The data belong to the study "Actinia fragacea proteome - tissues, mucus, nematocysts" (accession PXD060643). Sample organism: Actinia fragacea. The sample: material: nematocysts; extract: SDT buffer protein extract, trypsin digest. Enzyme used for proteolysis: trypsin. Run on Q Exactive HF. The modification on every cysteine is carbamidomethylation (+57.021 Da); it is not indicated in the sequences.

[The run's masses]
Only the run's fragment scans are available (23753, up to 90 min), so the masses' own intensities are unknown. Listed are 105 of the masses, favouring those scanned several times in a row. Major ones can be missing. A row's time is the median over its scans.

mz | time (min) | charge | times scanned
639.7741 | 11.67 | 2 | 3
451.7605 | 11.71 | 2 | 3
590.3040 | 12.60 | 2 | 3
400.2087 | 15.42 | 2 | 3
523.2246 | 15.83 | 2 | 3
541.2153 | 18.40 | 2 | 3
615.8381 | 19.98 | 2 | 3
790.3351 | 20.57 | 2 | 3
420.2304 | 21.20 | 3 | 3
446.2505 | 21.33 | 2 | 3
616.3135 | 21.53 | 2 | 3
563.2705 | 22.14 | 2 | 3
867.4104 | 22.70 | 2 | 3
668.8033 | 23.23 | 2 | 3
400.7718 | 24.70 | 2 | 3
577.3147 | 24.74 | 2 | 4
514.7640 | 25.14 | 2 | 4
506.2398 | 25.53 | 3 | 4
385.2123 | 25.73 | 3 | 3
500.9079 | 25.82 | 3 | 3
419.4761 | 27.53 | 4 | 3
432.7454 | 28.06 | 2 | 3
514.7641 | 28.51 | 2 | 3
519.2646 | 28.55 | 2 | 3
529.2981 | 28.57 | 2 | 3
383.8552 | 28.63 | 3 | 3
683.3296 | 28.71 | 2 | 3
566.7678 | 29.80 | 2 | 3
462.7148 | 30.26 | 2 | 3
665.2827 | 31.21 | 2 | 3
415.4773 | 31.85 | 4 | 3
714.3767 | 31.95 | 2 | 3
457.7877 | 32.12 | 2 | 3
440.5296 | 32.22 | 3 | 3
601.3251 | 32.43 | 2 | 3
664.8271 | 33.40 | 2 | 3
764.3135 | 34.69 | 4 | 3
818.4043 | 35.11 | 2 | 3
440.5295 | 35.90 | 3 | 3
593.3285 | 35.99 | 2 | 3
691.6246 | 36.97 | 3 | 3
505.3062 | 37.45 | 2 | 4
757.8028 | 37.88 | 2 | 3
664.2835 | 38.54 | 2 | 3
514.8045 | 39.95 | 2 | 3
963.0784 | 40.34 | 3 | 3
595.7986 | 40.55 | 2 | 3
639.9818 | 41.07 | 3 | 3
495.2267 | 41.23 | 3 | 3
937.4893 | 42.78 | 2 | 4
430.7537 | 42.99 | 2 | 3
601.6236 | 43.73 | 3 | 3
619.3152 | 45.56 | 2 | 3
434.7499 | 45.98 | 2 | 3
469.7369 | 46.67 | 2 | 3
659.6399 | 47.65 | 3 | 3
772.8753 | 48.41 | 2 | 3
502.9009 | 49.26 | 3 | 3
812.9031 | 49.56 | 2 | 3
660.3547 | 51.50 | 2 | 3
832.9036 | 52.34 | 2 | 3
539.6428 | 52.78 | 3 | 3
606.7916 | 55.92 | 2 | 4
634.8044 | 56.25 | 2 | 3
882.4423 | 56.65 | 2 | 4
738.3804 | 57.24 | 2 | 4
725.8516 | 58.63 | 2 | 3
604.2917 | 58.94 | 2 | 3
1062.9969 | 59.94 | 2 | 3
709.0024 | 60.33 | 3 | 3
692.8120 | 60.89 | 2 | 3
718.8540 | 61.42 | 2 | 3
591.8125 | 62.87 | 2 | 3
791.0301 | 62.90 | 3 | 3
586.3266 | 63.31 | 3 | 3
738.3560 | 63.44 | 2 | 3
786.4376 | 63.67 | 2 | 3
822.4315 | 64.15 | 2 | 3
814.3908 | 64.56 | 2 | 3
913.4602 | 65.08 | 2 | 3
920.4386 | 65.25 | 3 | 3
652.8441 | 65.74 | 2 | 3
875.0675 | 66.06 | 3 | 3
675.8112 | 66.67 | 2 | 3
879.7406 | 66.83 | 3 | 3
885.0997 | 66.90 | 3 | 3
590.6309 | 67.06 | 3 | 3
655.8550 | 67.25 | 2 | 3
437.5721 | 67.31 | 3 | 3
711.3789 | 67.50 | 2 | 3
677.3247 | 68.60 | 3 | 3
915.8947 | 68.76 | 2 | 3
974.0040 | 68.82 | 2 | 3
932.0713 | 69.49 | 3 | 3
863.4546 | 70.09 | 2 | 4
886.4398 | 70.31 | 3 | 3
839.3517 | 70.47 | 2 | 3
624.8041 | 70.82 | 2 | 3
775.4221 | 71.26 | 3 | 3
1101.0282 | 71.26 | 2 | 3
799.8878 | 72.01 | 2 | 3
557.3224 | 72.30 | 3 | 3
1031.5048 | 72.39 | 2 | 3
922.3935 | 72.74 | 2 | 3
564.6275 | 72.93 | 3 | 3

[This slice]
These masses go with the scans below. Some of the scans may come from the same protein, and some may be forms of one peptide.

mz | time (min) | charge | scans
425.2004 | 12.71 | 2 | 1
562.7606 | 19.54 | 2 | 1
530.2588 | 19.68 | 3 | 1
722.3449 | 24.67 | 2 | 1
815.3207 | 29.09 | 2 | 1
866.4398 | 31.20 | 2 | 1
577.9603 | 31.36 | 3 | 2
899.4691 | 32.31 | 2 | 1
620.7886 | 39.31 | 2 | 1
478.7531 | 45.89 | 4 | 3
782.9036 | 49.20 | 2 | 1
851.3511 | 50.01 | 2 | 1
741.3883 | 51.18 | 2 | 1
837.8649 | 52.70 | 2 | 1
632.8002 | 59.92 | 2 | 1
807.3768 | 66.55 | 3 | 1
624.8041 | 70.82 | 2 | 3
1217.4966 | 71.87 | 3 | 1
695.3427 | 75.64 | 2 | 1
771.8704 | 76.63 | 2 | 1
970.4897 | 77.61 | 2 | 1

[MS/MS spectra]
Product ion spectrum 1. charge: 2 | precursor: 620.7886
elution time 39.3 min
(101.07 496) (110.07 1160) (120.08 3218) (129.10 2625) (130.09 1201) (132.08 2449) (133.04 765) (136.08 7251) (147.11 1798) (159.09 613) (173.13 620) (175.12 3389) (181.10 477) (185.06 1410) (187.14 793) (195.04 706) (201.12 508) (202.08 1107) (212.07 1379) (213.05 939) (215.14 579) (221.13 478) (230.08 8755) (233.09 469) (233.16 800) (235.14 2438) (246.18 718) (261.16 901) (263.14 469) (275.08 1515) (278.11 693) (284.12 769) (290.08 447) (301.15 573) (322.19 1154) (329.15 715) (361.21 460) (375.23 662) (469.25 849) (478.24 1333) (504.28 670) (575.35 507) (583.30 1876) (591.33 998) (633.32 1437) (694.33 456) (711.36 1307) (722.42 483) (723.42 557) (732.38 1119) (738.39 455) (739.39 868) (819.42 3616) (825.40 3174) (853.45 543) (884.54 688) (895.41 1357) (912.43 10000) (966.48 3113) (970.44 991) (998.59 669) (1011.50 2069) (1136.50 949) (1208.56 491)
Candidates: {"DNVSNQNFFR": 0.99}
Protein: General vesicular transport factor p115-like (LOC116292308, A0A6P8HRX1, Actinia tenebrosa)
Peak assignments: 101.07 is immonium Q, 120.08 is immonium F, 175.12 is y1, 202.08 is a2, 212.07 is b2-H2O, 213.05 is b2-NH3, 230.08 is b2, 301.15 is a3, 322.19 is y2, 329.15 is b3, 469.25 is y3, 583.30 is y4, 694.33 is y5-NH3, 711.36 is y5, 825.40 is y6, 895.41 is y7-NH3, 912.43 is y7, 1011.50 is y8

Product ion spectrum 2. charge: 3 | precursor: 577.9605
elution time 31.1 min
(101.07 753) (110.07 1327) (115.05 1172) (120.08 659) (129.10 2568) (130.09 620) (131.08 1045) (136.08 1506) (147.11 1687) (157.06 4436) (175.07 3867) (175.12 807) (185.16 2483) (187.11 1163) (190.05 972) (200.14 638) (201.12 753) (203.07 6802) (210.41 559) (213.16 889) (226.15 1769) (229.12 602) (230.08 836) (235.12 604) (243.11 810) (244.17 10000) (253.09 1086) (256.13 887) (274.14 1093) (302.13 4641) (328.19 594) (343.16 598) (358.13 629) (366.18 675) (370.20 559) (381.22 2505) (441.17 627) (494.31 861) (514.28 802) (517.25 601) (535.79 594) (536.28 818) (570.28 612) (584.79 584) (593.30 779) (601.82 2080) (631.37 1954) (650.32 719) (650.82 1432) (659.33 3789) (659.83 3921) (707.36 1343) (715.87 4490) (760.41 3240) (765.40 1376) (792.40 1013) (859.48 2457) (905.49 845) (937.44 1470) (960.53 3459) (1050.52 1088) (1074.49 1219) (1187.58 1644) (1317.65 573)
Candidates: {"SDVLDNQTVEHLHPK": 0.99}
Protein: Gelsolin-like protein 1 isoform X1 (LOC116300252, A0A6P8IE70, Actinia tenebrosa)
Peak assignments: 101.07 is immonium Q, 110.07 is immonium H, 129.10 is y1-H2O, 130.09 is y1-NH3, 147.11 is y1, 175.07 is a2, 185.16 is internal VL-CO, 201.12 is internal TV, 203.07 is b2, 213.16 is internal VL, 226.15 is y2-H2O, 229.12 is internal LD, 230.08 is internal DN, 235.12 is internal HP, 243.11 is internal NQ, 244.17 is y2, 274.14 is a3, 302.13 is b3, 328.19 is internal DVL, 343.16 is internal LDN, 358.13 is internal DNQ, 366.18 is internal VEH, 381.22 is y3, 494.31 is y4, 517.25 is internal EHLH, 535.79 is y9-H2O(2+), 536.28 is y9-NH3(2+), 593.30 is y10-NH3(2+), 601.82 is y10(2+), 631.37 is y5, 650.32 is y11-H2O(2+), 650.82 is y11-NH3(2+), 659.33 is y11(2+), 659.83 is y11(2+) M+1, 707.36 is y12-NH3(2+), 715.87 is y12(2+), 760.41 is y6, 765.40 is y13(2+), 859.48 is y7, 960.53 is y8, 1317.65 is y11

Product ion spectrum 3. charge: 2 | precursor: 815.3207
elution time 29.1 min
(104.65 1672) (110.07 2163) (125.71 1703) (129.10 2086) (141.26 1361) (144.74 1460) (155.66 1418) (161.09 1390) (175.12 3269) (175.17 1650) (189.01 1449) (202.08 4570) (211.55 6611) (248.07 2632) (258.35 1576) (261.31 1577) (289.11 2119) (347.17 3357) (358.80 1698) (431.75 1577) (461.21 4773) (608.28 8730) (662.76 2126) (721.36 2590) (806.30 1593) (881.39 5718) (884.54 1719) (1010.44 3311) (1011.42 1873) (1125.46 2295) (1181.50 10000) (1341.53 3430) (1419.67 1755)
Candidates: {"SNSCGNECIFNGDR": 0.99}
Protein: Uncharacterized skeletal organic matrix protein 5-like (LOC116303606, A0A6P8IS24, Actinia tenebrosa)
Peak assignments: 175.12 is y1, 202.08 is b2, 248.07 is internal SC, 289.11 is b3, 347.17 is y3, 461.21 is y4, 608.28 is y5, 662.76 is y11-NH3(2+), 721.36 is y6, 881.39 is y7, 1010.44 is y8, 1181.50 is y10, 1341.53 is y11

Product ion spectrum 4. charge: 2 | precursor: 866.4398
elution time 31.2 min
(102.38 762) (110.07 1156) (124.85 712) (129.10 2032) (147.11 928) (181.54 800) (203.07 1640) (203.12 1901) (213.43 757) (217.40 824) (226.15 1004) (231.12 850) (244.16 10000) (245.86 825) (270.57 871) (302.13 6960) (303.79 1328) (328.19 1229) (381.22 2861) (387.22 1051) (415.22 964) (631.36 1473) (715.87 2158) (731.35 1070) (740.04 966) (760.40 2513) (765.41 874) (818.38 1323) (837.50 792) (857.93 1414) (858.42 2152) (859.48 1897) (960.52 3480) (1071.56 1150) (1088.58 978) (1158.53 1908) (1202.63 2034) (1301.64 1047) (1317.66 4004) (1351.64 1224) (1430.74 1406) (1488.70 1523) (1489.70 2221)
Same neutral mass as scan 2, at another charge and at about the same time. Recurring here: scan 2's y3, y5, y6, y7, y8, y11, y12(2+) and y13(2+).
Candidates: {"SDVLDNQTVEHLHPK": 0.99}
Protein: Gelsolin-like protein 1 isoform X1 (LOC116300252, A0A6P8IE70, Actinia tenebrosa)
Peak assignments: 110.07 is immonium H, 129.10 is y1-H2O, 147.11 is y1, 203.07 is b2, 226.15 is y2-H2O, 244.16 is y2, 302.13 is b3, 328.19 is internal DVL, 381.22 is y3, 387.22 is a4, 415.22 is b4, 631.36 is y5, 715.87 is y12(2+), 760.40 is y6, 765.41 is y13(2+), 857.93 is prec-NH3(2+), 858.42 is prec-NH3(2+) M+1, 859.48 is y7, 960.52 is y8, 1071.56 is y9-NH3, 1088.58 is y9, 1202.63 is y10, 1317.66 is y11, 1351.64 is b12, 1430.74 is y12, 1488.70 is b13, 1489.70 is b13 M+1

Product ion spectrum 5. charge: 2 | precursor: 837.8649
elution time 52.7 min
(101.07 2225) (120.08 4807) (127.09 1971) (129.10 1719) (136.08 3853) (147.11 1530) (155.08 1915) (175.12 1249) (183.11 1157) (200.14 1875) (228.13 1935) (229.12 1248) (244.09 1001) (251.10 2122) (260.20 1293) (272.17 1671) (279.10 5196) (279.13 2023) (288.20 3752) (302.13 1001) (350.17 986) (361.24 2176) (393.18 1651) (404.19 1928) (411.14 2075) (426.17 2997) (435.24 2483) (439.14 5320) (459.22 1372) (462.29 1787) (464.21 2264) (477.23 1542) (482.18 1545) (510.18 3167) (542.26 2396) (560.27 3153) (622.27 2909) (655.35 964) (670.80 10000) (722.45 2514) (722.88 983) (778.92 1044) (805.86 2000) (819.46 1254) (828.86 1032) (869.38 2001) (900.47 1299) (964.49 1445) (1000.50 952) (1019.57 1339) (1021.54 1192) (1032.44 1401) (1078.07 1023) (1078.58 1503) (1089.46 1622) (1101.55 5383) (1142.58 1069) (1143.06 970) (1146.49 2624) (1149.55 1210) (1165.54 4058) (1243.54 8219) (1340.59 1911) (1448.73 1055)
Candidates: {"GGYGPPGGYGFDDYPR": 0.99}
Protein: Zinc finger CCCH domain-containing protein 10-like (LOC116289440, A0A6P8HAU5, Actinia tenebrosa)
Peak assignments: 120.08 is immonium F, 136.08 is immonium Y, 175.12 is y1, 272.17 is y2, 435.24 is y3, 622.27 is y11(2+), 670.80 is y12(2+), 828.86 is prec-H2O(2+), 869.38 is y7, 1032.44 is y8, 1089.46 is y9, 1146.49 is y10, 1243.54 is y11, 1340.59 is y12

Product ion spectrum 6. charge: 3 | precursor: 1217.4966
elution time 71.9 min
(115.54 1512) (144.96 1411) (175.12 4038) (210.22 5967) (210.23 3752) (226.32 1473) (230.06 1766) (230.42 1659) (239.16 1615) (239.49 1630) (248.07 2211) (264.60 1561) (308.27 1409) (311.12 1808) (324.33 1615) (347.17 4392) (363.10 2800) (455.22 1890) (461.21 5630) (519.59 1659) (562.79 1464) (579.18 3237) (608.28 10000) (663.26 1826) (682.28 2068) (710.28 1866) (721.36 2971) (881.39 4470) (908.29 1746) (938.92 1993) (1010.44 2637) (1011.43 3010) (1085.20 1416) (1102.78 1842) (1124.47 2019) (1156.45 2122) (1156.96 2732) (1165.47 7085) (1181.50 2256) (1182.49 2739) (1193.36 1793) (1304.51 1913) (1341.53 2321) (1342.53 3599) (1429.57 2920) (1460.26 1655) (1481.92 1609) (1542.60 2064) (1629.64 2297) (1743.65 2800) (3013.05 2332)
Relative to scan 3, this peptide measures about 2020.84 Da heavier. Recurring here: scan 3's y3, y4, y5, y6, y7, y8, y10 and y11.
Candidates: {"SCDSFIGFGTSYPASAQMNSNSCGNECIFNGDR": 0.99}
Protein: Uncharacterized skeletal organic matrix protein 5-like (LOC116303606, A0A6P8IS24, Actinia tenebrosa)
Peak assignments: 175.12 is y1, 230.06 is b2-H2O, 248.07 is b2, 347.17 is y3, 363.10 is b3, 455.22 is internal PASAQ, 461.21 is y4, 579.18 is b5-H2O, 608.28 is y5, 682.28 is a6, 710.28 is b6, 721.36 is y6, 881.39 is y7, 1010.44 is y8, 1124.47 is y9, 1156.45 is y21-NH3(2+), 1181.50 is y10, 1304.51 is b12-H2O, 1341.53 is y11, 1342.53 is y11 M+1, 1542.60 is y13, 1629.64 is y14, 1743.65 is y15

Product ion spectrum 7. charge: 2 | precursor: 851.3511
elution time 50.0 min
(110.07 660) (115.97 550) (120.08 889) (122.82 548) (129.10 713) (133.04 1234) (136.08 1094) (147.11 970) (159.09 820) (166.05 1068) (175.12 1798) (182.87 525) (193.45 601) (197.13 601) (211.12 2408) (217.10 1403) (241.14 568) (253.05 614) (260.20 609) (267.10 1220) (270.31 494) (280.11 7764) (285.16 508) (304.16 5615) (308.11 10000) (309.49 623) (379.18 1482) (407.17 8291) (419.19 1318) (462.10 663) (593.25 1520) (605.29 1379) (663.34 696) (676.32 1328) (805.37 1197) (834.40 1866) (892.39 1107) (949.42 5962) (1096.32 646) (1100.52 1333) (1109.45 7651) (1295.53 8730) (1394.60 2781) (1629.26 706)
Candidates: {"CFVWCGSEASVDER": 0.99}
Protein: Gelsolin-like protein 1 isoform X1 (LOC116300252, A0A6P8IE70, Actinia tenebrosa)
Peak assignments: 120.08 is immonium F, 133.04 is a1, 159.09 is immonium W, 175.12 is y1, 280.11 is a2, 304.16 is y2, 308.11 is b2, 379.18 is a3, 407.17 is b3, 419.19 is y3, 593.25 is b4, 605.29 is y5, 676.32 is y6, 805.37 is y7, 892.39 is y8, 949.42 is y9, 1109.45 is y10, 1295.53 is y11, 1394.60 is y12

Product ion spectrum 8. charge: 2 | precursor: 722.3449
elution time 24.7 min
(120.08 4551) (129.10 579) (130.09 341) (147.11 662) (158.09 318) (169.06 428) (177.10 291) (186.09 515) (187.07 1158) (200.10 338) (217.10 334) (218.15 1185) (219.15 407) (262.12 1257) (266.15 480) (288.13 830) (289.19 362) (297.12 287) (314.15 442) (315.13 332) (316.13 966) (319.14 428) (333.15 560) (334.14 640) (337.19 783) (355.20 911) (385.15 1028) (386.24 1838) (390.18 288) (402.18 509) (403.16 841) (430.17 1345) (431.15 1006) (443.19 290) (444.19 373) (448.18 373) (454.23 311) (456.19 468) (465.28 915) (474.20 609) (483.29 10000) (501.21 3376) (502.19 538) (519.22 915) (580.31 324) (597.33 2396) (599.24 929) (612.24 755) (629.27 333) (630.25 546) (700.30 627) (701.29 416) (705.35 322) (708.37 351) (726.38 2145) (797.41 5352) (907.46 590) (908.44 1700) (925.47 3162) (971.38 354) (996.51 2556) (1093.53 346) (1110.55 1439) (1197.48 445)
Candidates: {"EGFNAQAENPPAAK": 0.99}
Protein: Uncharacterized skeletal organic matrix protein 5-like (LOC116303606, A0A6P8IS24, Actinia tenebrosa)
Peak assignments: 120.08 is immonium F, 129.10 is y1-H2O, 130.09 is y1-NH3, 147.11 is y1, 158.09 is internal NA-CO, 169.06 is b2-H2O, 186.09 is internal NA, 187.07 is b2, 200.10 is internal AQ, 218.15 is y2, 262.12 is internal FN, 266.15 is internal PPA, 289.19 is y3, 297.12 is internal AEN-H2O, 314.15 is internal NAQ, 315.13 is internal AEN, 316.13 is b3-H2O, 319.14 is internal GFN, 333.15 is internal FNA, 334.14 is b3, 337.19 is internal PPAA, 386.24 is y4, 390.18 is internal GFNA, 430.17 is b4-H2O, 431.15 is b4-NH3, 443.19 is internal QAEN, 448.18 is b4, 454.23 is y9-H2O(2+), 483.29 is y5, 501.21 is b5-H2O, 502.19 is b5-NH3, 519.22 is b5, 580.31 is y6-NH3, 597.33 is y6, 629.27 is b6-H2O, 630.25 is b6-NH3, 700.30 is b7-H2O, 701.29 is b7-NH3, 708.37 is y7-H2O, 726.38 is y7, 797.41 is y8, 907.46 is y9-H2O, 908.44 is y9-NH3, 925.47 is y9, 996.51 is y10, 1093.53 is y11-NH3, 1110.55 is y11

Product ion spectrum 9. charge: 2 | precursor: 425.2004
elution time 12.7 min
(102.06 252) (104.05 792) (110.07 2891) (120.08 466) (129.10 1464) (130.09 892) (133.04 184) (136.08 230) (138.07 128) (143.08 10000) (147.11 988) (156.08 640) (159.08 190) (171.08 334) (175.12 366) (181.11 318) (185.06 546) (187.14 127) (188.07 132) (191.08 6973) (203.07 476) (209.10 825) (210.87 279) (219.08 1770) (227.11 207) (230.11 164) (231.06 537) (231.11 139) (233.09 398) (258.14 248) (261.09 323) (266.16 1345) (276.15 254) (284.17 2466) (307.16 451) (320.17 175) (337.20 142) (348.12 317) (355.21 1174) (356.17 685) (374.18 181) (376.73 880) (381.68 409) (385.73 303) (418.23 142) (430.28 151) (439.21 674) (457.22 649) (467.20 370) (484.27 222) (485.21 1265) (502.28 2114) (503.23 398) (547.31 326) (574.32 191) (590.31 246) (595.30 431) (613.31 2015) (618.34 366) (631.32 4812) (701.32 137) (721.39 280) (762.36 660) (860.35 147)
Candidates: {"SMEFAHK": 0.99}
Protein: Gelsolin-like protein 1 isoform X1 (LOC116300252, A0A6P8IE70, Actinia tenebrosa)
Peak assignments: 102.06 is immonium E, 104.05 is immonium M, 110.07 is immonium H, 120.08 is immonium F, 129.10 is y1-H2O, 130.09 is y1-NH3, 147.11 is y1, 181.11 is internal AH-CO, 191.08 is a2, 209.10 is internal AH, 219.08 is b2, 233.09 is internal ME-CO, 261.09 is internal ME, 266.16 is y2-H2O, 284.17 is y2, 307.16 is y5-H2O(2+), 337.20 is y3-H2O, 348.12 is b3, 355.21 is y3, 356.17 is internal FAH, 381.68 is y6(2+), 484.27 is y4-H2O, 485.21 is internal EFAH, 502.28 is y4, 613.31 is y5-H2O, 631.32 is y5, 762.36 is y6

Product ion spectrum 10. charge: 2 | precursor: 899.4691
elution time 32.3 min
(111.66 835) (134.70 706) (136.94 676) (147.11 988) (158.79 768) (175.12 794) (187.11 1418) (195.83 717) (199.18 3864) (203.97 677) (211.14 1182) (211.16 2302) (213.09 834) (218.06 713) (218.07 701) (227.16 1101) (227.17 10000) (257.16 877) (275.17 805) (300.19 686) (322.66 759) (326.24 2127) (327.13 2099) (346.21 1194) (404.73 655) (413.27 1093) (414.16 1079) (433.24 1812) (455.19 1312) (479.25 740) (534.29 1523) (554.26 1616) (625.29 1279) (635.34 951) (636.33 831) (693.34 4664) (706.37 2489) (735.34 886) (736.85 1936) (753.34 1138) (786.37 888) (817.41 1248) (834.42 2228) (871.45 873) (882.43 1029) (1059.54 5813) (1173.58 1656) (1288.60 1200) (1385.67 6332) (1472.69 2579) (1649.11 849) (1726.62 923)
Candidates: {"ILVSPDNPQQATTSAQK": 0.99}
Protein: General vesicular transport factor p115-like (LOC116292308, A0A6P8HRX1, Actinia tenebrosa)
Peak assignments: 147.11 is y1, 187.11 is internal VS, 199.18 is a2, 213.09 is internal PD, 227.17 is b2, 257.16 is y2-H2O, 275.17 is y2, 300.19 is internal LVS, 326.24 is b3, 327.13 is internal PDN, 346.21 is y3, 413.27 is b4, 414.16 is internal SPDN, 433.24 is y4, 455.19 is internal DNPQ, 534.29 is y5, 635.34 is y6, 693.34 is y13(2+), 706.37 is y7, 736.85 is y14(2+), 817.41 is y8-NH3, 834.42 is y8, 1059.54 is y10, 1173.58 is y11, 1288.60 is y12, 1385.67 is y13, 1472.69 is y14

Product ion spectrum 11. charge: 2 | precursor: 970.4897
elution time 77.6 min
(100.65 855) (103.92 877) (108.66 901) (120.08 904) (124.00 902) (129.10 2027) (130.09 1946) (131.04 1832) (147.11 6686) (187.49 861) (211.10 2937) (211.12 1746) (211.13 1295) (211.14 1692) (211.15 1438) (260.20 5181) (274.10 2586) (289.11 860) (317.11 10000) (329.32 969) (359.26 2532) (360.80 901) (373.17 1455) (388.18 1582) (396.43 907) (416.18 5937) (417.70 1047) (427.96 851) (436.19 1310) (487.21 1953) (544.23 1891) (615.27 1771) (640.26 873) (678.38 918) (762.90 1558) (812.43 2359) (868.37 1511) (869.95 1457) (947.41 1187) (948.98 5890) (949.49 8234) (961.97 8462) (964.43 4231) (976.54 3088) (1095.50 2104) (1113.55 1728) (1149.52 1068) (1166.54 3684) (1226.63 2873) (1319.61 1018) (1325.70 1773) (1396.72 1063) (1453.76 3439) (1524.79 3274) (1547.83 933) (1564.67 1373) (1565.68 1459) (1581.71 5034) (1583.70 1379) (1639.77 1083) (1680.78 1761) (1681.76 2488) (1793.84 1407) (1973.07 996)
Candidates: no peptide assigned

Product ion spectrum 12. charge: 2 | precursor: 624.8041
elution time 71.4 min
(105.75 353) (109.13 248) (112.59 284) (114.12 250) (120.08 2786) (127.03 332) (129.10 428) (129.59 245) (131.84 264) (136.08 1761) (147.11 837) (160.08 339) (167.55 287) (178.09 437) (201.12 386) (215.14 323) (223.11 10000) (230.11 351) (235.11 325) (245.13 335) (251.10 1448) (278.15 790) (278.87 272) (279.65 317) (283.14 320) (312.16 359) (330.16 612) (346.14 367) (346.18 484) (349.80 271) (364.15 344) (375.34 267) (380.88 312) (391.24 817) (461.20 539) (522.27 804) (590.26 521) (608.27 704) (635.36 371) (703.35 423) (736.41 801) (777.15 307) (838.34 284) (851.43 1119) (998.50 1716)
Candidates: {"SYFDTIMIMK": 0.99}
Protein: Gelsolin-like protein 1 isoform X1 (LOC116300252, A0A6P8IE70, Actinia tenebrosa)
Peak assignments: 120.08 is immonium F, 129.10 is y1-H2O, 136.08 is immonium Y, 147.11 is y1, 215.14 is internal TI, 223.11 is a2, 245.13 is internal IM, 251.10 is b2, 278.15 is y2, 312.16 is internal DTI-H2O, 330.16 is internal DTI, 346.14 is internal FDT-H2O, 346.18 is internal TIM, 364.15 is internal FDT, 391.24 is y3, 461.20 is internal DTIM, 522.27 is y4, 635.36 is y5, 736.41 is y6, 851.43 is y7, 998.50 is y8

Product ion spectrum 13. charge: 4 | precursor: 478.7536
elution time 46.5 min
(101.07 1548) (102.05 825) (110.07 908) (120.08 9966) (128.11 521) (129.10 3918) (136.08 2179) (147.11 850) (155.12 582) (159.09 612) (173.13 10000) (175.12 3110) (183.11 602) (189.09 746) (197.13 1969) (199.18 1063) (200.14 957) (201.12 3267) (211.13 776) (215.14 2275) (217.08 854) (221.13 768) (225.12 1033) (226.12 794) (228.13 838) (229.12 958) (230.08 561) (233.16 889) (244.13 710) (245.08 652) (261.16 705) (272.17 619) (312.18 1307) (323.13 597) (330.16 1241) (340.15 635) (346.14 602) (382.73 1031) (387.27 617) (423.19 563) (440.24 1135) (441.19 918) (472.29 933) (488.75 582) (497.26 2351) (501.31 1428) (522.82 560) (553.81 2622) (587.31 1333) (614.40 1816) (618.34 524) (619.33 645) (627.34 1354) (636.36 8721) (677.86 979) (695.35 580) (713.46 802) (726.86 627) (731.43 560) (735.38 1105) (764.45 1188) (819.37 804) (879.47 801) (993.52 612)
Candidates: {"TVELDTFLNDKPVQHR": 0.99}
Protein: Gelsolin-like protein 1 isoform X1 (LOC116300252, A0A6P8IE70, Actinia tenebrosa)
Peak assignments: 101.07 is immonium Q, 102.05 is immonium E, 110.07 is immonium H, 120.08 is immonium F, 173.13 is a2, 175.12 is y1, 183.11 is b2-H2O, 189.09 is internal DT-CO, 197.13 is internal PV, 200.14 is internal LN-CO, 201.12 is b2, 217.08 is internal DT, 228.13 is internal LN, 229.12 is internal VE, 230.08 is internal ND, 233.16 is internal FL-CO, 244.13 is internal DK, 261.16 is internal FL, 312.18 is y2, 330.16 is b3, 382.73 is y6(2+), 440.24 is y3, 488.75 is y8-NH3(2+), 497.26 is y8(2+), 553.81 is y9(2+), 618.34 is y10-H2O(2+), 619.33 is y5-NH3, 627.34 is y10(2+), 636.36 is y5, 677.86 is y11(2+), 726.86 is y12-NH3(2+), 735.38 is y12(2+), 764.45 is y6, 879.47 is y7, 993.52 is y8

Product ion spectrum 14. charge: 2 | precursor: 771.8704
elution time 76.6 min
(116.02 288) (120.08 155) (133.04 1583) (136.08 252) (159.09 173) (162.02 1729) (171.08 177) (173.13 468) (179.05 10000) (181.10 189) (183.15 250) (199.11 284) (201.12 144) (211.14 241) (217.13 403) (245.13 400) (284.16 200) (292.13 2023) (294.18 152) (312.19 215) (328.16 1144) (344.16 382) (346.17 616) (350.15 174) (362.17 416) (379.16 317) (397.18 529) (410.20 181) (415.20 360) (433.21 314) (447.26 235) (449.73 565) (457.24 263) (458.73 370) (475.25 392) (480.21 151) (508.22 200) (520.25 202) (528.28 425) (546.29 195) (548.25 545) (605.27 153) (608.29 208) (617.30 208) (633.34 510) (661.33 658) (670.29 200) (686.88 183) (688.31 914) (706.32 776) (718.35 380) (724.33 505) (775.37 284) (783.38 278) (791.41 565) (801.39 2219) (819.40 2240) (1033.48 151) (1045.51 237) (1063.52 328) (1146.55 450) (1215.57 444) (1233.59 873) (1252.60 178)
Candidates: {"LPTYWGTPFTSIC": 0.99}
Protein: Uncharacterized skeletal organic matrix protein 5-like (LOC116303606, A0A6P8IS24, Actinia tenebrosa)
Peak assignments: 120.08 is immonium F, 133.04 is immonium C(cam), 136.08 is immonium Y, 159.09 is immonium W, 173.13 is internal SI-CO, 179.05 is y1, 181.10 is internal PT-H2O, 183.15 is a2, 199.11 is internal PT, 201.12 is internal SI, 211.14 is b2, 217.13 is internal PF-CO, 245.13 is internal PF, 292.13 is y2, 294.18 is b3-H2O, 312.19 is b3, 328.16 is internal TPF-H2O, 344.16 is internal PTY-H2O, 346.17 is internal TPF, 350.15 is internal YW, 362.17 is internal PTY, 379.16 is y3, 433.21 is internal PFTS, 447.26 is a4, 457.24 is b4-H2O, 475.25 is b4, 480.21 is y4, 508.22 is internal TYWG, 546.29 is internal PFTSI, 548.25 is internal PTYW, 605.27 is internal PTYWG, 633.34 is a5, 661.33 is b5, 706.32 is y6-H2O, 718.35 is b6, 724.33 is y6, 791.41 is a7, 801.39 is b7-H2O, 819.40 is b7, 1045.51 is b9-H2O, 1063.52 is b9, 1146.55 is b10-H2O, 1233.59 is b11-H2O

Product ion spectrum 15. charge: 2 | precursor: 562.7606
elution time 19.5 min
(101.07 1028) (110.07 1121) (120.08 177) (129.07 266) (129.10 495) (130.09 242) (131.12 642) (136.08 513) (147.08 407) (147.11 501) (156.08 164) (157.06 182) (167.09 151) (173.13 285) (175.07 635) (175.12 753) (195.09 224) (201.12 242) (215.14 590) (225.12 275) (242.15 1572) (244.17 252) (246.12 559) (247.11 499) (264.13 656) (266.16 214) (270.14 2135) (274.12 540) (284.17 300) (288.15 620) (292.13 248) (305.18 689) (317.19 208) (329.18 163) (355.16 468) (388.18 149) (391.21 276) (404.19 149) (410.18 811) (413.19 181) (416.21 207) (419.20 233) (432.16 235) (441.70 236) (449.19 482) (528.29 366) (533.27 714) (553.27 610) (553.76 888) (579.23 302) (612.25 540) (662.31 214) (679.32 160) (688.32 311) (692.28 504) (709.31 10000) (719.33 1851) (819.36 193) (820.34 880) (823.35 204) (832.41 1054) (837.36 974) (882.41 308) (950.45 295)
Candidates: {"SSLQPYCNR": 0.99}
Protein: Uncharacterized skeletal organic matrix protein 5-like (LOC116303606, A0A6P8IS24, Actinia tenebrosa)
Peak assignments: 101.07 is immonium Q, 136.08 is immonium Y, 147.08 is a2, 157.06 is b2-H2O, 173.13 is internal SL-CO, 175.07 is b2, 175.12 is y1, 201.12 is internal SL, 242.15 is internal LQ, 270.14 is b3-H2O, 288.15 is b3, 329.18 is internal SLQ, 355.16 is y5(2+), 416.21 is b4, 432.16 is y3-NH3, 449.19 is y3, 612.25 is y4, 692.28 is y5-NH3, 709.31 is y5, 820.34 is y6-NH3, 837.36 is y6, 950.45 is y7

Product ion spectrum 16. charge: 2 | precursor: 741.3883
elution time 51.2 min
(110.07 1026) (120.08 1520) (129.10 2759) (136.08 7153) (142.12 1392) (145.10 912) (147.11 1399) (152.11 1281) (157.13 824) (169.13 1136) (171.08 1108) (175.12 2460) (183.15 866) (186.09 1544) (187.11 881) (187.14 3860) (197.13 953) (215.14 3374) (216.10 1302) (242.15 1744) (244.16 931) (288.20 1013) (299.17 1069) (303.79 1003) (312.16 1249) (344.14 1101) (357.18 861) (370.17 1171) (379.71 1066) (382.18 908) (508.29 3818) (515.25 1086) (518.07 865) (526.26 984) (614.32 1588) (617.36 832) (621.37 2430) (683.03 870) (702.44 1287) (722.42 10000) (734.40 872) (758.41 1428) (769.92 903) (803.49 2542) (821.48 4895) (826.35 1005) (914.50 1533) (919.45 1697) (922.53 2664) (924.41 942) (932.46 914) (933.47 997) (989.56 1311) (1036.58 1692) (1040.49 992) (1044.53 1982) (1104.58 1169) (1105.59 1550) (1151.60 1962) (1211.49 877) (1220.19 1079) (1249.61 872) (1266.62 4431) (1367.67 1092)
Candidates: not identified

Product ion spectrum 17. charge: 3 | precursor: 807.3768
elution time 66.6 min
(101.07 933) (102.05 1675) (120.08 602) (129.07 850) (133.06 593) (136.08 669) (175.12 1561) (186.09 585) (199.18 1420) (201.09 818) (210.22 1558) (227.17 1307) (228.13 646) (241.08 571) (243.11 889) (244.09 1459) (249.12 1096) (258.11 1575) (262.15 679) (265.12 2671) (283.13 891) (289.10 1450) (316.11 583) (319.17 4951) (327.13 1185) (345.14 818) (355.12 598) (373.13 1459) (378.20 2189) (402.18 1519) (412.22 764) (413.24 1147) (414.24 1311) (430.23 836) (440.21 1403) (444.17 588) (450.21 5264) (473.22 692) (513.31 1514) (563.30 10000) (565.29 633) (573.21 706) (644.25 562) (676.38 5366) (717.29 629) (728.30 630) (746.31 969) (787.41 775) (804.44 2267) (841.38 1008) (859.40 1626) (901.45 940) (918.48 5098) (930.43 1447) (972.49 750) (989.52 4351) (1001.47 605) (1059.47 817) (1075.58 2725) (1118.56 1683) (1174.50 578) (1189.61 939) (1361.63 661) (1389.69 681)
Candidates: {"AGESICQLAEDQEANQILMGSR": 0.99}
Protein: Universal stress protein A-like protein (LOC116304095, A0A6P8ITR2, Actinia tenebrosa)
Peak assignments: 101.07 is a2, 102.05 is immonium E, 129.07 is b2, 175.12 is y1, 186.09 is internal AN, 199.18 is internal IL-CO, 201.09 is internal AE, 227.17 is internal IL, 243.11 is internal NQ, 244.09 is internal DQ, 258.11 is b3, 262.15 is y2, 289.10 is internal CQ, 316.11 is internal AED, 319.17 is y3, 327.13 is b4-H2O, 345.14 is b4, 355.12 is internal EDQ-H2O, 373.13 is internal EDQ, 402.18 is internal ICQ, 440.21 is b5-H2O, 444.17 is internal AEDQ, 450.21 is y4, 473.22 is internal CQLA, 563.30 is y5, 676.38 is y6, 728.30 is b7-H2O, 746.31 is b7, 787.41 is y7-NH3, 804.44 is y7, 841.38 is b8-H2O, 859.40 is b8, 901.45 is y8-NH3, 918.48 is y8, 930.43 is b9, 972.49 is y9-NH3, 989.52 is y9, 1059.47 is b10, 1118.56 is y10, 1174.50 is b11, 1361.63 is y12

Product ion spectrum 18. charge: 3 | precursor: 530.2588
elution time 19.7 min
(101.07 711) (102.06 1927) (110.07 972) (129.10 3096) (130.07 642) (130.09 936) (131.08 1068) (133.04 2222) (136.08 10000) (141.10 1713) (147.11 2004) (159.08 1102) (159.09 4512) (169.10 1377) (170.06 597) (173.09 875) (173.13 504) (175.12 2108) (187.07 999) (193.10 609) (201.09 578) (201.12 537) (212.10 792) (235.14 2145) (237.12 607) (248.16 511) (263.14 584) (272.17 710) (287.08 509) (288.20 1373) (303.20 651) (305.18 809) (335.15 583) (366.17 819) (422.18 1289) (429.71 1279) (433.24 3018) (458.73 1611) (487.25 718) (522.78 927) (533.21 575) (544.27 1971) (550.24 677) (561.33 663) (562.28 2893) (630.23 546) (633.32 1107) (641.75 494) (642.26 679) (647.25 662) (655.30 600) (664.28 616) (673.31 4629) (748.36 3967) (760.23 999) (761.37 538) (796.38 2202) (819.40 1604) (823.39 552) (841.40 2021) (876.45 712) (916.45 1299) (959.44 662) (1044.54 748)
Candidates: {"KASAEGEPAWEGAGTK": 0.99}
Protein: Gelsolin-like protein 1 isoform X1 (LOC116300252, A0A6P8IE70, Actinia tenebrosa)
Peak assignments: 102.06 is immonium E, 129.10 is y1-H2O, 130.09 is y1-NH3, 147.11 is y1, 159.09 is immonium W, 248.16 is y2, 305.18 is y3, 366.17 is y7-NH3(2+), 433.24 is y5, 458.73 is y9(2+), 487.25 is b5, 544.27 is b6, 562.28 is y6, 655.30 is b7-H2O, 673.31 is b7, 748.36 is y7, 819.40 is y8, 823.39 is b9-H2O, 841.40 is b9, 916.45 is y9

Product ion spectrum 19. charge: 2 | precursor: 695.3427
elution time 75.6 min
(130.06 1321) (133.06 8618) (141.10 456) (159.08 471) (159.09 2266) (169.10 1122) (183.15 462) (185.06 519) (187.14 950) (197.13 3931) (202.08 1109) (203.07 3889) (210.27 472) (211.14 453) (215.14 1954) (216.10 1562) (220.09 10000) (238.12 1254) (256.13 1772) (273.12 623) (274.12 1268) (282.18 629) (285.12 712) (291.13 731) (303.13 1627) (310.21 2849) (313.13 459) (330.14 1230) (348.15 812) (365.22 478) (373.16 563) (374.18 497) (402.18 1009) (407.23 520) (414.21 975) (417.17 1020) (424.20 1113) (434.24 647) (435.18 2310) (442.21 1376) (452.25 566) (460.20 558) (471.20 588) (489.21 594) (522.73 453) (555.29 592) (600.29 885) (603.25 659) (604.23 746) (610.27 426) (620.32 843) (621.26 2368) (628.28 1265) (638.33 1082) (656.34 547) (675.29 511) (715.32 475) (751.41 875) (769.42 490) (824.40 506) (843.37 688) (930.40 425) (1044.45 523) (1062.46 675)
Candidates: {"ITLPASWWSGASN": 0.99}
Protein: N-terminal EF-hand calcium-binding protein 1-like (LOC116296608, A0A6P8I704, Actinia tenebrosa)
Peak assignments: 133.06 is y1, 141.10 is internal PA-CO, 159.08 is internal AS, 159.09 is immonium W, 169.10 is internal PA, 183.15 is internal LP-CO, 187.14 is a2, 197.13 is b2-H2O, 202.08 is y2-H2O, 203.07 is y2-NH3, 211.14 is internal LP, 215.14 is b2, 216.10 is internal SGA, 220.09 is y2, 238.12 is internal PAS-H2O, 256.13 is internal PAS, 273.12 is y3-H2O, 274.12 is internal SW, 282.18 is internal LPA, 291.13 is y3, 303.13 is internal SGAS, 310.21 is b3-H2O, 330.14 is y4-H2O, 348.15 is y4, 373.16 is internal WW, 402.18 is internal WSGA, 417.17 is y5-H2O, 435.18 is y5, 442.21 is internal PASW, 460.20 is internal SWW, 603.25 is y6-H2O, 604.23 is y6-NH3, 621.26 is y6, 628.28 is internal PASWW, 715.32 is internal PASWWS, 751.41 is b7-H2O, 769.42 is b7, 1044.45 is y10-H2O, 1062.46 is y10

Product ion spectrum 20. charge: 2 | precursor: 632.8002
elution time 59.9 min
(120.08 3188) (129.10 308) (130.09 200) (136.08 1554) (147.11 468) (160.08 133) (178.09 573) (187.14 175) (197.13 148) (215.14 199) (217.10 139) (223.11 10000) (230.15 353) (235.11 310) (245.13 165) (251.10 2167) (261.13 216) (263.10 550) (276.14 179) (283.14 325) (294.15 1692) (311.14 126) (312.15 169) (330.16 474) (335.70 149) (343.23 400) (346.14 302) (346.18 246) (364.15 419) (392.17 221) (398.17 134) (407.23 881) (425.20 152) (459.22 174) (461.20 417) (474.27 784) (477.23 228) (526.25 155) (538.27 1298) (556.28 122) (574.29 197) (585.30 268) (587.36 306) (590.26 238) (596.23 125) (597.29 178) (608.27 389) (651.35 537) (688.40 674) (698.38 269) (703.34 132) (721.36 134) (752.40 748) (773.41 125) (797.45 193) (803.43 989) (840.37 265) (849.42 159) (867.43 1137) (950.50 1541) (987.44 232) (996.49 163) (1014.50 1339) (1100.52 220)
Relative to scan 12, the neutral mass is about 15.99 Da heavier. Shared peaks include scan 12's b2 and y1. Shifted by that mass: that scan's y2 to 294.15, y3 to 407.23, y4 to 538.27, y5 to 651.35, y6 to 752.40.
Candidates: {"SYFDTIMIM(ox)K": 0.99}
Protein: Gelsolin-like protein 1 isoform X1 (LOC116300252, A0A6P8IE70, Actinia tenebrosa)
Peak assignments: 120.08 is immonium F, 129.10 is y1-H2O, 130.09 is y1-NH3, 136.08 is immonium Y, 147.11 is y1, 187.14 is internal TI-CO, 197.13 is internal TI-H2O, 215.14 is internal TI, 223.11 is a2, 230.15 is y2-CH4SO, 235.11 is internal FD-CO, 245.13 is internal IM, 251.10 is b2, 261.13 is internal IM(ox), 263.10 is internal FD, 276.14 is y2-H2O, 283.14 is internal YF-CO, 294.15 is y2, 311.14 is internal YF, 312.15 is internal DTI-H2O, 330.16 is internal DTI, 343.23 is y3-CH4SO, 346.14 is internal FDT-H2O, 346.18 is internal TIM, 364.15 is internal FDT, 392.17 is internal MIM(ox), 398.17 is b3, 407.23 is y3, 461.20 is internal DTIM, 474.27 is y4-CH4SO, 477.23 is internal FDTI, 538.27 is y4, 587.36 is y5-CH4SO, 596.23 is b5-H2O, 651.35 is y5, 688.40 is y6-CH4SO, 752.40 is y6, 803.43 is y7-CH4SO, 849.42 is y7-H2O, 867.43 is y7, 950.50 is y8-CH4SO, 996.49 is y8-H2O, 1014.50 is y8
Likely co-fragmented peptide: DKLNNLVLFDQATYDK, 3+, precursor 633.00. Ions: 425.20 is y3, 526.25 is y4, 585.30 is b5, 597.29 is y5, 698.38 is b6, 797.45 is b7, 840.37 is y7, 987.44 is y8, 1100.52 is y9

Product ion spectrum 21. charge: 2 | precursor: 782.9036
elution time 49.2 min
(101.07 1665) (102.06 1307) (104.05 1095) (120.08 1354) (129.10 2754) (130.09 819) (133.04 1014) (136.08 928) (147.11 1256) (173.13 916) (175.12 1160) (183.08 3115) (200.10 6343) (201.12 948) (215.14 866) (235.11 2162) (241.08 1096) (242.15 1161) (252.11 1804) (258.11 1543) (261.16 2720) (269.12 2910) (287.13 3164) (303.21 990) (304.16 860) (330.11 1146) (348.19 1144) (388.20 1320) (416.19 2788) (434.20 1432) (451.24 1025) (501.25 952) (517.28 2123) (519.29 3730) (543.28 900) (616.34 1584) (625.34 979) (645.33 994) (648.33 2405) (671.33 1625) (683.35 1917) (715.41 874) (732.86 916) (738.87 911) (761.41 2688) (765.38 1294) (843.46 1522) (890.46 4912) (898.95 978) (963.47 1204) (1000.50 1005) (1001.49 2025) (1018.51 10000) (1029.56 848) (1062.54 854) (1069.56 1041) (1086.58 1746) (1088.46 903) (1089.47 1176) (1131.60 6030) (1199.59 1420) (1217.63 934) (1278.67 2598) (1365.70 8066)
Candidates: {"AQSFIQELESERK": 0.99}
Protein: Gelsolin-like protein 1 isoform X1 (LOC116300252, A0A6P8IE70, Actinia tenebrosa)
Peak assignments: 101.07 is immonium Q, 102.06 is immonium E, 120.08 is immonium F, 129.10 is y1-H2O, 130.09 is y1-NH3, 147.11 is y1, 183.08 is b2-NH3, 200.10 is b2, 235.11 is internal SF, 242.15 is internal IQ, 258.11 is internal QE, 269.12 is b3-H2O, 287.13 is b3, 303.21 is y2, 348.19 is internal SFI, 416.19 is b4-H2O, 434.20 is b4, 501.25 is y8-NH3(2+), 519.29 is y4, 648.33 is y5, 683.35 is y11(2+), 738.87 is y12-NH3(2+), 761.41 is y6, 890.46 is y7, 1000.50 is y8-H2O, 1001.49 is y8-NH3, 1018.51 is y8, 1131.60 is y9, 1278.67 is y10, 1365.70 is y11

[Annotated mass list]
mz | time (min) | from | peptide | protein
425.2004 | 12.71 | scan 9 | SMEFAHK | Gelsolin-like protein 1 isoform X1 (A0A6P8IE70)
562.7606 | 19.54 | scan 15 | SSLQPYCNR | Uncharacterized skeletal organic matrix protein 5-like (A0A6P8IS24)
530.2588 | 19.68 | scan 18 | KASAEGEPAWEGAGTK | Gelsolin-like protein 1 isoform X1 (A0A6P8IE70)
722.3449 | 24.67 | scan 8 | EGFNAQAENPPAAK | Uncharacterized skeletal organic matrix protein 5-like (A0A6P8IS24)
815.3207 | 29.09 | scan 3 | SNSCGNECIFNGDR | Uncharacterized skeletal organic matrix protein 5-like (A0A6P8IS24)
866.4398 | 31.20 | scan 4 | SDVLDNQTVEHLHPK | Gelsolin-like protein 1 isoform X1 (A0A6P8IE70)
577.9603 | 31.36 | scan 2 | SDVLDNQTVEHLHPK | Gelsolin-like protein 1 isoform X1 (A0A6P8IE70)
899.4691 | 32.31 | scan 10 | ILVSPDNPQQATTSAQK | General vesicular transport factor p115-like (A0A6P8HRX1)
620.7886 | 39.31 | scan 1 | DNVSNQNFFR | General vesicular transport factor p115-like (A0A6P8HRX1)
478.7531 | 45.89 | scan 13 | TVELDTFLNDKPVQHR | Gelsolin-like protein 1 isoform X1 (A0A6P8IE70)
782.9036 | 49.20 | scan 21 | AQSFIQELESERK | Gelsolin-like protein 1 isoform X1 (A0A6P8IE70)
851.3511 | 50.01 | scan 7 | CFVWCGSEASVDER | Gelsolin-like protein 1 isoform X1 (A0A6P8IE70)
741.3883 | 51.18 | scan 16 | not assigned | -
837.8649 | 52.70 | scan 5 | GGYGPPGGYGFDDYPR | Zinc finger CCCH domain-containing protein 10-like (A0A6P8HAU5)
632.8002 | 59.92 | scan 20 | SYFDTIMIM(ox)K | Gelsolin-like protein 1 isoform X1 (A0A6P8IE70)
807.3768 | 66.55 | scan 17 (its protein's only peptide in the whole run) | AGESICQLAEDQEANQILMGSR | Universal stress protein A-like protein (A0A6P8ITR2) (rests on one peptide)
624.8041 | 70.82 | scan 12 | SYFDTIMIMK | Gelsolin-like protein 1 isoform X1 (A0A6P8IE70)
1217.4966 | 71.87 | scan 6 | SCDSFIGFGTSYPASAQMNSNSCGNECIFNGDR | Uncharacterized skeletal organic matrix protein 5-like (A0A6P8IS24)
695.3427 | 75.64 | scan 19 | ITLPASWWSGASN | N-terminal EF-hand calcium-binding protein 1-like (A0A6P8I704)
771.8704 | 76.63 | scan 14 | LPTYWGTPFTSIC | Uncharacterized skeletal organic matrix protein 5-like (A0A6P8IS24)
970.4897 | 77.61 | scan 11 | not assigned | -

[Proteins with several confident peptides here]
- Scans 1 and 10: 2 peptides of General vesicular transport factor p115-like (LOC116292308, A0A6P8HRX1, Actinia tenebrosa). These scans cover residues 250-259 and 301-317 of its 1146 residues.
- Scans 2, 4, 7, 9, 12, 13, 18, 20 and 21: 7 peptides of Gelsolin-like protein 1 isoform X1 (LOC116300252, A0A6P8IE70, Actinia tenebrosa). These scans cover residues 30-45, 114-129, 141-150, 221-233, 238-252, 319-332 and 335-341 of its 369 residues.
- Scans 3, 6, 8, 14 and 15: 5 peptides of Uncharacterized skeletal organic matrix protein 5-like (LOC116303606, A0A6P8IS24, Actinia tenebrosa). These scans cover residues 54-66, 113-135 and 152-184 of its 198 residues.